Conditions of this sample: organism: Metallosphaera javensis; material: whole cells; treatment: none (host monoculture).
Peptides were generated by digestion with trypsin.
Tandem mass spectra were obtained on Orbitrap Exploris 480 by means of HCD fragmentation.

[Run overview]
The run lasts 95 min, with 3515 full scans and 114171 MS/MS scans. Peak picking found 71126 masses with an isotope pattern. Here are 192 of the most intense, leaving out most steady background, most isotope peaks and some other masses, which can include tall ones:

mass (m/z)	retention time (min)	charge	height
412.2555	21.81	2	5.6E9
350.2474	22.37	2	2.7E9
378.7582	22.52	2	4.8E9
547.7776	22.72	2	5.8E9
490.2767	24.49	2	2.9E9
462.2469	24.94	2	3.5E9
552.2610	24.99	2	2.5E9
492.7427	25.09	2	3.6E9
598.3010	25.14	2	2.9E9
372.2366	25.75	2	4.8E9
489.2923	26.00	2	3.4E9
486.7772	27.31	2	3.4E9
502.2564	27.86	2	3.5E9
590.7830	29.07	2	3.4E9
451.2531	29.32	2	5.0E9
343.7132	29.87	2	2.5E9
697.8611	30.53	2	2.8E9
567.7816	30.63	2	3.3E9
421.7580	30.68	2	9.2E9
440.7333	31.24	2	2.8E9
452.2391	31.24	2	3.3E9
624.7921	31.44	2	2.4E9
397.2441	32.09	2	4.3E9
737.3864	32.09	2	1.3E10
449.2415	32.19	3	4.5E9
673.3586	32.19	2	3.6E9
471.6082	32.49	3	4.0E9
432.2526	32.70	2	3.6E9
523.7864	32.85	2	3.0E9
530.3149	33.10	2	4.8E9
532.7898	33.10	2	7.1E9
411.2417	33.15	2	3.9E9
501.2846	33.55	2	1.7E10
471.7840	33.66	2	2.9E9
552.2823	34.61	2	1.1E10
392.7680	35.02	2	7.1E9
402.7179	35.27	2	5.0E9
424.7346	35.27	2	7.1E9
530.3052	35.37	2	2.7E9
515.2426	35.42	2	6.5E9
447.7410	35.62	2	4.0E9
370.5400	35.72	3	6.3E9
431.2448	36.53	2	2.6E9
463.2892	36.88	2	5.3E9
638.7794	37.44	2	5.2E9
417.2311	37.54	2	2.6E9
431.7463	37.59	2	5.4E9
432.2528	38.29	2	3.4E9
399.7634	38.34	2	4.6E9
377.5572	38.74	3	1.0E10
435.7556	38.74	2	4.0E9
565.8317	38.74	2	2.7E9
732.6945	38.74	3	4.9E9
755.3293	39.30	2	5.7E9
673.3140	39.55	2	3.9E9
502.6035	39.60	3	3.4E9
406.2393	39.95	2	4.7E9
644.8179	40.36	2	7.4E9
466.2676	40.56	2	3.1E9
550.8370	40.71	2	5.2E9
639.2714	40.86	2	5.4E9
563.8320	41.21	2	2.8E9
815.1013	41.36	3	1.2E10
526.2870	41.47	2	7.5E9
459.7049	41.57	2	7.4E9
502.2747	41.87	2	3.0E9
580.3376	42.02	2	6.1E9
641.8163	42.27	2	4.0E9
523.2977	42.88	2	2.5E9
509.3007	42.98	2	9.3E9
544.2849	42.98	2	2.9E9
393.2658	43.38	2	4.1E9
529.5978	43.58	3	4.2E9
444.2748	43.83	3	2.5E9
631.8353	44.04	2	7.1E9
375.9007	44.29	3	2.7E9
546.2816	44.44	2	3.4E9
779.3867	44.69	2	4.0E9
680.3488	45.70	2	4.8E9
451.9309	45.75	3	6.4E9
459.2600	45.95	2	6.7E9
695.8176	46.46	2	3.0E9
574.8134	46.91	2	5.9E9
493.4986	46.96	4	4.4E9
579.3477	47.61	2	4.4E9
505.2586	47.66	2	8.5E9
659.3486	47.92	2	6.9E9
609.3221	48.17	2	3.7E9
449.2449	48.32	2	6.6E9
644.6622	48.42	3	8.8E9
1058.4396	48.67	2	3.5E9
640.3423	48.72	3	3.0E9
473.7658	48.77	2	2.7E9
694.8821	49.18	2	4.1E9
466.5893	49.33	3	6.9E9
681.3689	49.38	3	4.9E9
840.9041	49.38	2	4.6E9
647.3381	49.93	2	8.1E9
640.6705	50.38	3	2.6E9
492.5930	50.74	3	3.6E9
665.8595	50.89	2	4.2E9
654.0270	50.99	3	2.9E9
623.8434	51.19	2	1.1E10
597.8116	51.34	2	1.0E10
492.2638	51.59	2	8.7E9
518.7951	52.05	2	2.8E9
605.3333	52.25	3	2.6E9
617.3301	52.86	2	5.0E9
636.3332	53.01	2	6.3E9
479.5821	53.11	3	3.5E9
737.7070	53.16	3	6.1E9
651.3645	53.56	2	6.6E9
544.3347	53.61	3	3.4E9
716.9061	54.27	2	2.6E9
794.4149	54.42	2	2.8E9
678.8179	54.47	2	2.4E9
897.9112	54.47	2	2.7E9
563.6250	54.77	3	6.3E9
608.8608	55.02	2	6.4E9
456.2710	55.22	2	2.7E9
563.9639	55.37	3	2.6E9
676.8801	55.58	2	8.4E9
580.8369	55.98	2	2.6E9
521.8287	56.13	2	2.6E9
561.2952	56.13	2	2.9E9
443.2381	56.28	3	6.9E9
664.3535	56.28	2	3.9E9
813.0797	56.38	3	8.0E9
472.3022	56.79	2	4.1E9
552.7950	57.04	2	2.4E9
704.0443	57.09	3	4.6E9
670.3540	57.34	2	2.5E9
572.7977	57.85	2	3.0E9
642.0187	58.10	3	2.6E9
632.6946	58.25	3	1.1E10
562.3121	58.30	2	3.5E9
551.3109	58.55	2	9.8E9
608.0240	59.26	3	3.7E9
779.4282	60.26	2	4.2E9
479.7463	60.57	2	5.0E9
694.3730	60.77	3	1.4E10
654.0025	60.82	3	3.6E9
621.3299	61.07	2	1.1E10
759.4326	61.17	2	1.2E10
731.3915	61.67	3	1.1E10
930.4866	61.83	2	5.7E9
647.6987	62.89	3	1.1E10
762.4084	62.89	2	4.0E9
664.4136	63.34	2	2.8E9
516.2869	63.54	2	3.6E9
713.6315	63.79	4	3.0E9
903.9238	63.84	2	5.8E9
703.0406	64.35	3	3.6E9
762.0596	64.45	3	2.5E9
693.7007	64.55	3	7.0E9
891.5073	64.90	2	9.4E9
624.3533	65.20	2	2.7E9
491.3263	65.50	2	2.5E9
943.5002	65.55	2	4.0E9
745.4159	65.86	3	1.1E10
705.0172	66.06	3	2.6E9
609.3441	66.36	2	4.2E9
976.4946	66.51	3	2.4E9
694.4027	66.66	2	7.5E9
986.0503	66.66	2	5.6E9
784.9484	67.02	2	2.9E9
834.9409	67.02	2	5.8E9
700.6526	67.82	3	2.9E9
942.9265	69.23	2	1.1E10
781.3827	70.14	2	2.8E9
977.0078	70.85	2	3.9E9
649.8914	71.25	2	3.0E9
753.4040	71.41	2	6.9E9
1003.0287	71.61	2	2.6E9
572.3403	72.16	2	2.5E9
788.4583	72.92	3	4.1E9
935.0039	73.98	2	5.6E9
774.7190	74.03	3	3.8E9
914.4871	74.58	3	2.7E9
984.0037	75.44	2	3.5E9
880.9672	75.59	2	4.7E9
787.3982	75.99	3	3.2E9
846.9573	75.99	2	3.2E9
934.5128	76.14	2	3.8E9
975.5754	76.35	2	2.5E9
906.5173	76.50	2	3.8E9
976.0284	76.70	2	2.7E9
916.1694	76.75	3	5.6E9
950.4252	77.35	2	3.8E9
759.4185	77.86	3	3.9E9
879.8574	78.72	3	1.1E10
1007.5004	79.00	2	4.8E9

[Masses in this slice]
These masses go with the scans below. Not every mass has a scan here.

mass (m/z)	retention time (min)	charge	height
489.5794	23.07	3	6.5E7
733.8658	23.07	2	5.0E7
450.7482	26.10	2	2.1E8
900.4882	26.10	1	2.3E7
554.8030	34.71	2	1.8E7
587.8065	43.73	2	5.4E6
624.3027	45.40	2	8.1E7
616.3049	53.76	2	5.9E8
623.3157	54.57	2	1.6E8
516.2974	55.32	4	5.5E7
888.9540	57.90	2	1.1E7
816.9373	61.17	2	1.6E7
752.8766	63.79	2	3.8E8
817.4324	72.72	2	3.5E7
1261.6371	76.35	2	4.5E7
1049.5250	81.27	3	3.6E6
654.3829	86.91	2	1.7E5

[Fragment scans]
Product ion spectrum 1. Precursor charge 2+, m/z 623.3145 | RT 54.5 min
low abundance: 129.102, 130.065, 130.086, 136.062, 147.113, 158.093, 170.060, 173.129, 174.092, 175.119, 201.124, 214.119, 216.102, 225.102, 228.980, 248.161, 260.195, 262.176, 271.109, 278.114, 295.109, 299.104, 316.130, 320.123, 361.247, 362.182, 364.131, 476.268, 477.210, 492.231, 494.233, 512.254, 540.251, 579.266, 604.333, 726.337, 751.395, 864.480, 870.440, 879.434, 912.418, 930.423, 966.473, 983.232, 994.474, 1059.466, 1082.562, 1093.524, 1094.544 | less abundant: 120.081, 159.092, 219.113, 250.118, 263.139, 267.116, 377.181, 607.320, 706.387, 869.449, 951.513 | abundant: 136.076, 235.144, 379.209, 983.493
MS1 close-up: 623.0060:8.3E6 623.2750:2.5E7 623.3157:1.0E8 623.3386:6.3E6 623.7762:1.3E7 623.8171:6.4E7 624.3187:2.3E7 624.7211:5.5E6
Suggested sequence: no peptide assigned

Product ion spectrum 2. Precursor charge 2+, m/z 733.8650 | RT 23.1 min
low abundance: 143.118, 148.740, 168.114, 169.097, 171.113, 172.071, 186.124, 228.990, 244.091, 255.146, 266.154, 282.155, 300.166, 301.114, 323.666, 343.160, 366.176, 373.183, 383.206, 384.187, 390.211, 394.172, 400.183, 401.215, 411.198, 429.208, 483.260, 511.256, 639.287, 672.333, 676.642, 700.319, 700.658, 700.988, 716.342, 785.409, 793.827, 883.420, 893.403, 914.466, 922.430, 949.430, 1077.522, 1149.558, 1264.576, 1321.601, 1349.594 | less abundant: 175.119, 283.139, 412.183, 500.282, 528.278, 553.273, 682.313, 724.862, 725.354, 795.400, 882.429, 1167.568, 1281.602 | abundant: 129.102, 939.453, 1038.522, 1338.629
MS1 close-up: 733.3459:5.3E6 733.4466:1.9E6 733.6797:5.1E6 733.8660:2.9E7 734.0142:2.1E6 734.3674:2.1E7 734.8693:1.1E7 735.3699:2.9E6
Suggested sequence: KGNEVGSLEYSQR
Conf.: 0.99
Peaks accounted for: 175.12: y1+; 390.21: y3+; 553.27: y4+; 682.31: y5+; 795.40: y6+; 882.43: y7+; 939.45: y8+; 1038.52: y9+; 1167.57: y10+; 1281.60: y11+; 1338.63: y12+; 186.12: b2+; 300.17: b3+; 429.21: b4+; 528.28: b5+; 672.33: b7+; 785.41: b8+; 914.47: b9+; 1077.52: b10+; 373.18: y3-NH3+; 922.43: y8-NH3+; 1149.56: y10-H2O+; 1264.58: y11-NH3+; 1321.60: y12-NH3+; 168.11: b2-H2O+; 169.10: b2-NH3+; 282.16: b3-H2O+; 283.14: b3-NH3+; 411.20: b4-H2O+; 412.18: b4-NH3+; 511.26: b5-NH3+; 401.22: a4+; 500.28: a5+; 724.86: parent-H2O++; 725.35: parent-NH3++; 172.07: internal GN; 244.09: internal NE; 301.11: internal GNE; 343.16: internal NEV; 400.18: internal GNEV

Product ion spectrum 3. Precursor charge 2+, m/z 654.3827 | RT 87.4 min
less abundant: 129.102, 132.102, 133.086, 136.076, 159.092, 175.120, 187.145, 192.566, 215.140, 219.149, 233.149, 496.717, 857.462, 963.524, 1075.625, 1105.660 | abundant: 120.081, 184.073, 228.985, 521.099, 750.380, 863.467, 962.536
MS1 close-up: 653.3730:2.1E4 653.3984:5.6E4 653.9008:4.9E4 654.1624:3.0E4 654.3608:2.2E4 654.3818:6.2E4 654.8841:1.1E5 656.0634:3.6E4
Suggested sequence: unidentified

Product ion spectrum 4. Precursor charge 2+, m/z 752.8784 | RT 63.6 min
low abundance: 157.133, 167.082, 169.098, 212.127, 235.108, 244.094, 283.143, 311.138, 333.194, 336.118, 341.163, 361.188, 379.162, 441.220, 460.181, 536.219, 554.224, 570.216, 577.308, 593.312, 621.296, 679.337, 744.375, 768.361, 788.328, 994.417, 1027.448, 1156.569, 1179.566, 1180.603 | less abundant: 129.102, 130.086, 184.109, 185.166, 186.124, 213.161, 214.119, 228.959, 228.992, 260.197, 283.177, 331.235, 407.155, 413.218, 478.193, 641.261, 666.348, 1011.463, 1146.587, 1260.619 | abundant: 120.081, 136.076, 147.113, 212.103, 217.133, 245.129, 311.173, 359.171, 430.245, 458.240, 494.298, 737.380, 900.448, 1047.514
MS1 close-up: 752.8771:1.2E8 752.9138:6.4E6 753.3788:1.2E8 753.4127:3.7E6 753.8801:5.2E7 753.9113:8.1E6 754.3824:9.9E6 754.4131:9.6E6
Suggested sequence: FPNVFYAGDYAIK
Conf.: 0.99
Peaks accounted for: 147.11: y1+; 260.20: y2+; 331.24: y3+; 494.30: y4+; 666.35: y6+; 737.38: y7+; 900.45: y8+; 1047.51: y9+; 1146.59: y10+; 1260.62: y11+; 679.34: y12++; 245.13: b2+; 359.17: b3+; 458.24: b4+; 768.36: b6+; 1011.46: b9+; 129.10: y1-H2O+; 130.09: y1-NH3+; 341.16: b3-H2O+; 441.22: b4-NH3+; 994.42: b9-NH3+; 217.13: a2+; 430.25: a4+; 744.38: parent-NH3++; 184.11: internal PN-CO; 186.12: internal NV-CO; 212.10: internal PN; 214.12: internal NV; 235.11: internal YA; 244.09: internal AGD; 283.14: internal FY-CO; 311.14: internal FY; 311.17: internal PNV; 336.12: internal GDY; 361.19: internal NVF; 407.16: internal YAGD; 120.08: Imm-F; 136.08: Imm-Y

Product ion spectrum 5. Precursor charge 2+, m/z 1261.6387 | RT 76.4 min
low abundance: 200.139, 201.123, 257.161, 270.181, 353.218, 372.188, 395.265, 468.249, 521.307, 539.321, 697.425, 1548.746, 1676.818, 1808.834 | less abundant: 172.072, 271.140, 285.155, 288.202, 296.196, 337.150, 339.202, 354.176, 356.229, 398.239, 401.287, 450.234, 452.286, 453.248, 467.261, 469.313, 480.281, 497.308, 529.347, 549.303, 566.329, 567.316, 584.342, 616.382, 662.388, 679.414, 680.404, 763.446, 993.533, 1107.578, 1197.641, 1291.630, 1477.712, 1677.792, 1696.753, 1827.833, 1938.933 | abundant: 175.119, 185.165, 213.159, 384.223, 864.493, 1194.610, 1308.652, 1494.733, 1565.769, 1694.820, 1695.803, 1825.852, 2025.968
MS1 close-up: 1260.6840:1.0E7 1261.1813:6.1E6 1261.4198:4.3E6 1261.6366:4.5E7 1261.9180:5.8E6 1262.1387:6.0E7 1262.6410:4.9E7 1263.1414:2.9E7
Suggested sequence: IVGNISIME(me)AW(ox)NSNEAFSQLLR
Conf.: 0.90
Peaks accounted for: 175.12: y1+; 288.20: y2+; 401.29: y3+; 529.35: y4+; 616.38: y5+; 763.45: y6+; 1694.82: y14+; 1825.85: y15+; 1938.93: y16+; 2025.97: y17+; 213.16: b2+; 270.18: b3+; 384.22: b4+; 497.31: b5+; 584.34: b6+; 697.43: b7+; 1676.82: y14-H2O+; 1677.79: y14-NH3+; 1808.83: y15-NH3+; 480.28: b5-NH3+; 566.33: b6-H2O+; 567.32: b6-NH3+; 679.41: b7-H2O+; 680.40: b7-NH3+; 185.17: a2+; 356.23: a4+; 469.31: a5+; 172.07: internal GN; 201.12: internal IS; 271.14: internal VGN; 285.16: internal GNI; 372.19: internal GNIS

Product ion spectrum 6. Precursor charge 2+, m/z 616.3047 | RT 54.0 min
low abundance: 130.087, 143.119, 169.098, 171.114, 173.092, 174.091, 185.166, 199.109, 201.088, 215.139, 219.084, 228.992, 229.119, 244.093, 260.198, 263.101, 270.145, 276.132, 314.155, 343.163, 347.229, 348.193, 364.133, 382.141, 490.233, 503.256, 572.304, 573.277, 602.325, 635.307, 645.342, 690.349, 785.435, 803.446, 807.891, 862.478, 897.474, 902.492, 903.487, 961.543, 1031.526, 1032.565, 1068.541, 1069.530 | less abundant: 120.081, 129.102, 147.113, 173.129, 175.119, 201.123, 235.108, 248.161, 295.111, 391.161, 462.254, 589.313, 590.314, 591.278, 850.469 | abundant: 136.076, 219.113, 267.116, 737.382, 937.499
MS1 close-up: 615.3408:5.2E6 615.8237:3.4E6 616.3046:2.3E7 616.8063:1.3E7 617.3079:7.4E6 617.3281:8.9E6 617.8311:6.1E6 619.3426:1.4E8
Suggested sequence: YMSLFQDVTK
Conf.: 0.99
Peaks accounted for: 147.11: y1+; 248.16: y2+; 347.23: y3+; 462.25: y4+; 590.31: y5+; 737.38: y6+; 850.47: y7+; 937.50: y8+; 1068.54: y9+; 295.11: b2+; 382.14: b3+; 129.10: y1-H2O+; 130.09: y1-NH3+; 572.30: y5-H2O+; 364.13: b3-H2O+; 267.12: a2+; 173.13: internal SL-CO; 201.12: internal SL; 244.09: internal QD; 276.13: internal FQ; 343.16: internal QDV; 348.19: internal SLF; 391.16: internal FQD; 490.23: internal FQDV; 120.08: Imm-F; 136.08: Imm-Y

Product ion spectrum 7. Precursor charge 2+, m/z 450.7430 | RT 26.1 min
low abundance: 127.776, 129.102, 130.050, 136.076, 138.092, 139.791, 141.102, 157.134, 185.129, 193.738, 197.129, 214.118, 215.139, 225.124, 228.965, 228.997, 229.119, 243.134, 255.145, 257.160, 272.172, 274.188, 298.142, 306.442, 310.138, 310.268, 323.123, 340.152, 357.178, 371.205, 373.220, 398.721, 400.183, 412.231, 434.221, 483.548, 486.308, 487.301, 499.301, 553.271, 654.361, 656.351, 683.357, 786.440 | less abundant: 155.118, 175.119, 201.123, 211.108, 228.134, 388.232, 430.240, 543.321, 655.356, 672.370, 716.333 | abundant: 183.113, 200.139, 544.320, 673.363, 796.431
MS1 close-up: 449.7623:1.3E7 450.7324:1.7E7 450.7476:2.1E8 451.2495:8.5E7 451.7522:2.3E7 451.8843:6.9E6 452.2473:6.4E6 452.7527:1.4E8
Suggested sequence: EVELGTPR
Conf.: 0.99
Peaks accounted for: 175.12: y1+; 272.17: y2+; 373.22: y3+; 430.24: y4+; 543.32: y5+; 672.37: y6+; 229.12: b2+; 255.15: y2-NH3+; 412.23: y4-H2O+; 654.36: y6-H2O+; 211.11: b2-H2O+; 340.15: b3-H2O+; 201.12: a2+

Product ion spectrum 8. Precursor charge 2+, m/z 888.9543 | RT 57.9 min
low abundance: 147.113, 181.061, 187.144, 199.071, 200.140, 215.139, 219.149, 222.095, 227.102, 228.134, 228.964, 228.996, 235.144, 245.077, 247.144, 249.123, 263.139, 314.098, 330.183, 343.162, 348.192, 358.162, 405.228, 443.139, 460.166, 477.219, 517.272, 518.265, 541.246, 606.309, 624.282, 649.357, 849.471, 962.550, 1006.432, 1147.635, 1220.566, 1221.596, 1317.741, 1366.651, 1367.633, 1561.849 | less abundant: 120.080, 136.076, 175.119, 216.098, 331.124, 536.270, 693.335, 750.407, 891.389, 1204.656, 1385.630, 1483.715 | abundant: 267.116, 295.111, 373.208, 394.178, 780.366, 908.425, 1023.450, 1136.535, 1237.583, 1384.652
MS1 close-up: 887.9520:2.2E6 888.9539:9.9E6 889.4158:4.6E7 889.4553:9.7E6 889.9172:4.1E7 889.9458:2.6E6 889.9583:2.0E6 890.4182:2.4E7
Suggested sequence: SQDELGGQLVTLYPEK
Conf.: 0.99
Peaks accounted for: 147.11: y1+; 373.21: y3+; 536.27: y4+; 649.36: y5+; 750.41: y6+; 849.47: y7+; 962.55: y8+; 1147.64: y10+; 1204.66: y11+; 1317.74: y12+; 216.10: b2+; 331.12: b3+; 460.17: b4+; 518.27: y4-H2O+; 199.07: b2-NH3+; 314.10: b3-NH3+; 443.14: b4-NH3+; 228.13: internal LGG; 358.16: internal DEL; 136.08: Imm-Y

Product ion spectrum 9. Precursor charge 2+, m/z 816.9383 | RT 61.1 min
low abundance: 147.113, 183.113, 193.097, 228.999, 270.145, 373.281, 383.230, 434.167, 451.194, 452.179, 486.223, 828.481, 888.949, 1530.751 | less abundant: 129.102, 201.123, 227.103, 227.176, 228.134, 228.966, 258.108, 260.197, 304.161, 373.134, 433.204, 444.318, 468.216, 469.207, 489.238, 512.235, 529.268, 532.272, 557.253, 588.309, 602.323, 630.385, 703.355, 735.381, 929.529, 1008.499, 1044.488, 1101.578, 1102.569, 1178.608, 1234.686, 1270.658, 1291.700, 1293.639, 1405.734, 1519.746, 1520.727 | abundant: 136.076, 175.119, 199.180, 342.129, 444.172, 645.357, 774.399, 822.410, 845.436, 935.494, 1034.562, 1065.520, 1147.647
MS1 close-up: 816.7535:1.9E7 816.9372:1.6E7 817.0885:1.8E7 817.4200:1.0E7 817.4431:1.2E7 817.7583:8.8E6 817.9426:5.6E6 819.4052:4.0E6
Suggested sequence: LNNGSLVVSFLNAER
Conf.: 0.99
Peaks accounted for: 175.12: y1+; 304.16: y2+; 489.24: y4+; 602.32: y5+; 935.49: y8+; 1034.56: y9+; 1147.65: y10+; 1234.69: y11+; 1291.70: y12+; 1405.73: y13+; 228.13: b2+; 468.22: b5-H2O+; 469.21: b5-NH3+
Probably mixed in: IISSIKDATPEDLGYAELVEER (3+, m/z 816.75): 227.18: b2+; 433.20: y3+; 532.27: y4+; 645.36: y5+; 774.40: y6+; 828.48: b8+; 845.44: y7+; 929.53: b9+; 1008.50: y8+; 1065.52: y9+; 1178.61: y10+; 1270.66: b12+; 1293.64: y11+

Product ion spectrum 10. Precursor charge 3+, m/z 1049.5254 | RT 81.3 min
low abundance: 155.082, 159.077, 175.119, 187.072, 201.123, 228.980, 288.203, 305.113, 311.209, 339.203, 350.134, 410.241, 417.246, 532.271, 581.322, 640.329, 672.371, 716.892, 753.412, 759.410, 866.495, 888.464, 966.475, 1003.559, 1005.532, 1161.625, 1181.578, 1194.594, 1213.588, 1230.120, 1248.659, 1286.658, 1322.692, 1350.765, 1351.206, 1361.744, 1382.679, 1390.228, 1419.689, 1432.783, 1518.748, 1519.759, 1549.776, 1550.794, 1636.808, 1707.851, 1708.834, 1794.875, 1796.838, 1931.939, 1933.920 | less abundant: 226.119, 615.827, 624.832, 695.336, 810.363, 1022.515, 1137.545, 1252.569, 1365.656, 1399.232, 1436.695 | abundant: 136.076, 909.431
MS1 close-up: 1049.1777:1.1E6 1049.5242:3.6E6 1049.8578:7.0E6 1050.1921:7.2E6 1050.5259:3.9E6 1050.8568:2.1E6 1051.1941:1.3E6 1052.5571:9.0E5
Suggested sequence: DAYPGALATEILHSASLALDDIVDYDEIR
Conf.: 0.99
Peaks accounted for: 175.12: y1+; 288.20: y2+; 417.25: y3+; 532.27: y4+; 695.34: y5+; 810.36: y6+; 909.43: y7+; 1022.52: y8+; 1137.55: y9+; 1252.57: y10+; 1365.66: y11+; 1436.70: y12+; 1549.78: y13+; 1636.81: y14+; 1707.85: y15+; 1794.88: y16+; 1931.94: y17+; 966.48: y17++; 1194.59: y21++; 1230.12: y22++; 1286.66: y23++; 187.07: b2+; 350.13: b3+; 159.08: a2+; 155.08: internal PG; 201.12: internal SL; 226.12: internal PGA; 339.20: internal PGAL; 410.24: internal PGALA; 136.08: Imm-Y

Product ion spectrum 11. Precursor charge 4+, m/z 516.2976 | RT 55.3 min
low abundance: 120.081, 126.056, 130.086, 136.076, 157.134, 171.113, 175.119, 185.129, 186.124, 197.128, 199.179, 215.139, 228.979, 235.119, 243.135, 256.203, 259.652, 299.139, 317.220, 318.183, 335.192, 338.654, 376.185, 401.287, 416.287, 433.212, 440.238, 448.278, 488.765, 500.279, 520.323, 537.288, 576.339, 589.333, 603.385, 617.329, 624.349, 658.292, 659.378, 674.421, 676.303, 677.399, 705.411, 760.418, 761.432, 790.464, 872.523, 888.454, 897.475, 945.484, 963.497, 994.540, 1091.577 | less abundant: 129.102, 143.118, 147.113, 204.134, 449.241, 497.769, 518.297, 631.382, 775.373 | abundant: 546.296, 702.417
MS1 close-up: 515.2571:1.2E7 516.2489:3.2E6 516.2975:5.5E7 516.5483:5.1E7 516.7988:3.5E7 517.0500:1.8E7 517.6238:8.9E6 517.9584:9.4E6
Suggested sequence: IK(me)FDLAIGVPPHTGADVIGK
Conf.: 0.80
Close rivals: IKFD(me)LAIGVPPHTGADVIGK, 0.05
Peaks accounted for (top candidate): 147.11: y1+; 204.13: y2+; 317.22: y3+; 416.29: y4+; 659.38: y7+; 760.42: y8+; 897.48: y9+; 449.24: y9++; 994.54: y10+; 497.77: y10++; 1091.58: y11+; 546.30: y11++; 256.20: b2+; 518.30: b4+; 259.65: b4++; 631.38: b5+; 702.42: b6+; 872.52: b8+; 129.10: y1-H2O+; 130.09: y1-NH3+; 186.12: y2-H2O+; 440.24: y9-H2O++; 488.77: y10-H2O++; 537.29: y11-H2O++; 603.39: a5+; 674.42: a6+; 143.12: internal IG-CO; 157.13: internal LA-CO; 171.11: internal IG; 185.13: internal LA; 197.13: internal VP; 235.12: internal PH; 376.19: internal FDL; 120.08: Imm-F

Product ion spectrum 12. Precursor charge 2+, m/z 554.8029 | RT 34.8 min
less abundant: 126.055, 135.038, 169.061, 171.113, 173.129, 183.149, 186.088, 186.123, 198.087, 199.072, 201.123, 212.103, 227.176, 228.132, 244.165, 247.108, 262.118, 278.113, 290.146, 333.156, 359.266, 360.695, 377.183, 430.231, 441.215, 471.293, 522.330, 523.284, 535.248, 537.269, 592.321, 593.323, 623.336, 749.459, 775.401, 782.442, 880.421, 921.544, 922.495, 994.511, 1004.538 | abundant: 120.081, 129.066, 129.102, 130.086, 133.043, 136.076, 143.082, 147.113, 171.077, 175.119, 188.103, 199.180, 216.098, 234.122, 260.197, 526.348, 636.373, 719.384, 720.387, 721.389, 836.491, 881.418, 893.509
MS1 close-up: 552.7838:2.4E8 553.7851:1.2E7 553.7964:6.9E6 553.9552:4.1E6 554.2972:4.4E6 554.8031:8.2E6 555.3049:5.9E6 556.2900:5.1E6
Suggested sequence: NTGSINYVLK
Conf.: 0.99
Peaks accounted for: 147.11: y1+; 260.20: y2+; 359.27: y3+; 522.33: y4+; 636.37: y5+; 749.46: y6+; 836.49: y7+; 893.51: y8+; 216.10: b2+; 129.10: y1-H2O+; 130.09: y1-NH3+; 198.09: b2-H2O+; 199.07: b2-NH3+; 188.10: a2+; 377.18: internal NYV; 136.08: Imm-Y

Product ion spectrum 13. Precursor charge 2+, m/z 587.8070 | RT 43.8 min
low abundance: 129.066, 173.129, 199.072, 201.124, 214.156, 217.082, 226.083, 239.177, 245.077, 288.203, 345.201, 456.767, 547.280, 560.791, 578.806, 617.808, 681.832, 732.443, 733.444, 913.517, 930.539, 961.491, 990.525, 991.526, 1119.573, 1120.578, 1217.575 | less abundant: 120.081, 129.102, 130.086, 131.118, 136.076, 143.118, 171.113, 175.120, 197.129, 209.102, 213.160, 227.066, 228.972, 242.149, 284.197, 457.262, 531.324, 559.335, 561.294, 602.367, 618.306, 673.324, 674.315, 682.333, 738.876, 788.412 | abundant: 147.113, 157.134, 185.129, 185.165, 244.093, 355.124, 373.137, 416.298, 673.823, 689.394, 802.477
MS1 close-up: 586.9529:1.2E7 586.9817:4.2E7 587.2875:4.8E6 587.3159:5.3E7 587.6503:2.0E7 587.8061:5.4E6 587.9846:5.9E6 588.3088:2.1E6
Suggested sequence: EDQISADLRK
Conf.: 0.99
Peaks accounted for: 147.11: y1+; 416.30: y3+; 531.32: y4+; 602.37: y5+; 689.39: y6+; 345.20: y6++; 802.48: y7+; 930.54: y8+; 245.08: b2+; 373.14: b3+; 129.10: y1-H2O+; 130.09: y1-NH3+; 913.52: y8-NH3+; 456.77: y8-H2O++; 457.26: y8-NH3++; 227.07: b2-H2O+; 355.12: b3-H2O+; 217.08: a2+; 578.81: parent-H2O++

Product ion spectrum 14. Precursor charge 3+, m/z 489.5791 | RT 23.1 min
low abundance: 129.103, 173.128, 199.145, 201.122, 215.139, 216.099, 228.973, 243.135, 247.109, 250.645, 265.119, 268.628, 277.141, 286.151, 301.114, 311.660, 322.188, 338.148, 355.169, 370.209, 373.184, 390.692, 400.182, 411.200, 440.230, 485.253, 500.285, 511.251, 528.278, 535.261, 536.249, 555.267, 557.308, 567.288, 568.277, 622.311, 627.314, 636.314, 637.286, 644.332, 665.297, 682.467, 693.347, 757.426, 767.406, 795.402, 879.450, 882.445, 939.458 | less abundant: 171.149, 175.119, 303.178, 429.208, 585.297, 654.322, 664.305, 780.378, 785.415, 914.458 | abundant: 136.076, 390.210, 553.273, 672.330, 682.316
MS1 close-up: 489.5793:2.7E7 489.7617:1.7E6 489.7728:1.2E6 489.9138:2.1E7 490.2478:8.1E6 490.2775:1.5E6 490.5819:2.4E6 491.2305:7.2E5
Same neutral mass as scan 2, at another charge and at about the same time. Shared peaks include scan 2's b8+, b9+, y1+, y3+, y4+, y5+, y6+ and y8+.
Suggested sequence: KGNEVGSLEYSQR
Conf.: 0.99
Peaks accounted for: 175.12: y1+; 303.18: y2+; 390.21: y3+; 553.27: y4+; 277.14: y4++; 682.32: y5+; 795.40: y6+; 939.46: y8+; 429.21: b4+; 528.28: b5+; 585.30: b6+; 672.33: b7+; 785.42: b8+; 914.46: b9+; 286.15: y2-NH3+; 373.18: y3-NH3+; 535.26: y4-H2O+; 536.25: y4-NH3+; 268.63: y4-NH3++; 664.31: y5-H2O+; 411.20: b4-H2O+; 511.25: b5-NH3+; 567.29: b6-H2O+; 568.28: b6-NH3+; 654.32: b7-H2O+; 767.41: b8-H2O+; 500.29: a5+; 557.31: a6+; 644.33: a7+; 173.13: internal SL-CO; 201.12: internal SL; 215.14: internal LE-CO; 216.10: internal SQ; 243.14: internal LE; 301.11: internal GNE; 400.18: internal GNEV; 136.08: Imm-Y

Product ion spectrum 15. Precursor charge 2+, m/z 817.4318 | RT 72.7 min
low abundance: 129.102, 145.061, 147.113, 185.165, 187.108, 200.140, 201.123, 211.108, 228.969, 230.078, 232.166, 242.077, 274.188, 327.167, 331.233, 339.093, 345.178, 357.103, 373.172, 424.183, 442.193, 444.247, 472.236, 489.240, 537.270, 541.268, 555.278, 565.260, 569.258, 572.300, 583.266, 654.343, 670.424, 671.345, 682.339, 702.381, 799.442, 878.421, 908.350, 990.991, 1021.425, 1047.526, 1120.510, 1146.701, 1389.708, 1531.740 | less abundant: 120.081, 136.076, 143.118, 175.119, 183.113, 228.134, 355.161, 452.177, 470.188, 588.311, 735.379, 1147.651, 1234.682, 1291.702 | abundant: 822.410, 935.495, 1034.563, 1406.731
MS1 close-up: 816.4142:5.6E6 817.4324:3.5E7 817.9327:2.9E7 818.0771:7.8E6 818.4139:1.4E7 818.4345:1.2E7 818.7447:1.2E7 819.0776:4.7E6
Against scan 9, the neutral mass is about 0.99 Da heavier. Recurring here: that scan's b2+, y1+, y4+, y8+, y9+, y10+, y11+ and y12+. Moved by the same mass: that scan's y13+ to 1406.73.
Suggested sequence: LNN(deam)GSLVVSFLNAER
Conf.: 0.99
Peaks accounted for: 175.12: y1+; 489.24: y4+; 935.50: y8+; 1034.56: y9+; 1147.65: y10+; 1234.68: y11+; 1291.70: y12+; 1406.73: y13+; 228.13: b2+; 1389.71: y13-NH3+; 211.11: b2-NH3+; 470.19: b5-NH3+; 682.34: b7-NH3+; 200.14: a2+; 145.06: internal GS; 183.11: internal SL-H2O; 187.11: internal VS; 201.12: internal SL; 230.08: internal NN(deam); 373.17: internal N(deam)GSL; 120.08: Imm-F

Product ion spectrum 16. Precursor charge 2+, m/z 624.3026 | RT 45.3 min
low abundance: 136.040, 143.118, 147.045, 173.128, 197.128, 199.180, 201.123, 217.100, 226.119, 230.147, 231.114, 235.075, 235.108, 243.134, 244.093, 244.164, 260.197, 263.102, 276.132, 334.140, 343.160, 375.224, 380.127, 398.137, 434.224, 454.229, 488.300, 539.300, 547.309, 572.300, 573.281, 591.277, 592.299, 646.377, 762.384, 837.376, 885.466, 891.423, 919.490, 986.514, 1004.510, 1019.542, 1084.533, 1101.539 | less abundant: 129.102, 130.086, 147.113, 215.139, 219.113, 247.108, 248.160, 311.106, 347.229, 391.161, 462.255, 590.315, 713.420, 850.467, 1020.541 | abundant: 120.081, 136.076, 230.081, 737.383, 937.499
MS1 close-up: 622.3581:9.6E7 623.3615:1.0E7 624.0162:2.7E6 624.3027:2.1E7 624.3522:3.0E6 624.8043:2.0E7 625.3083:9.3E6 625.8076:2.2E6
Against scan 6, this peptide measures about 16.00 Da heavier. Recurring here: scan 6's y1+, y2+, y3+, y4+, y5+, y6+, y7+ and y8+. Shifted by that mass: that scan's b2+ to 311.11, b3+ to 398.14, y9+ to 1084.53.
Suggested sequence: YM(ox)SLFQDVTK
Conf.: 0.99
Peaks accounted for: 147.11: y1+; 248.16: y2+; 347.23: y3+; 462.26: y4+; 590.32: y5+; 737.38: y6+; 850.47: y7+; 937.50: y8+; 1084.53: y9+; 311.11: b2+; 398.14: b3+; 129.10: y1-H2O+; 130.09: y1-NH3+; 230.15: y2-H2O+; 572.30: y5-H2O+; 919.49: y8-H2O+; 1020.54: y9-CH4SO+; 247.11: b2-CH4SO+; 334.14: b3-CH4SO+; 380.13: b3-H2O+; 837.38: b7-CH4SO+; 592.30: parent-CH4SO++; 173.13: internal SL-CO; 201.12: internal SL; 235.08: internal M(ox)S; 244.09: internal QD; 276.13: internal FQ; 343.16: internal QDV; 391.16: internal FQD; 120.08: Imm-F; 136.08: Imm-Y

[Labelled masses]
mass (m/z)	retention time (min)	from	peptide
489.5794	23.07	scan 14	KGNEVGSLEYSQR
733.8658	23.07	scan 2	KGNEVGSLEYSQR
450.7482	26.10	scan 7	EVELGTPR
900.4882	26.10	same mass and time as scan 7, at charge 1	EVELGTPR
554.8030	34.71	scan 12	NTGSINYVLK
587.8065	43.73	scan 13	EDQISADLRK
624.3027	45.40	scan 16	YM(ox)SLFQDVTK
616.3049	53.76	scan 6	YMSLFQDVTK
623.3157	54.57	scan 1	unknown
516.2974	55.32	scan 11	IK(me)FDLAIGVPPHTGADVIGK (site uncertain)
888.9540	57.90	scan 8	SQDELGGQLVTLYPEK
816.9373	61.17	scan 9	LNNGSLVVSFLNAER
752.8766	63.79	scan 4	FPNVFYAGDYAIK
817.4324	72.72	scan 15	LNN(deam)GSLVVSFLNAER
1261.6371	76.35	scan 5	IVGNISIME(me)AW(ox)NSNEAFSQLLR
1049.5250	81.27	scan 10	DAYPGALATEILHSASLALDDIVDYDEIR
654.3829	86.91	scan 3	unknown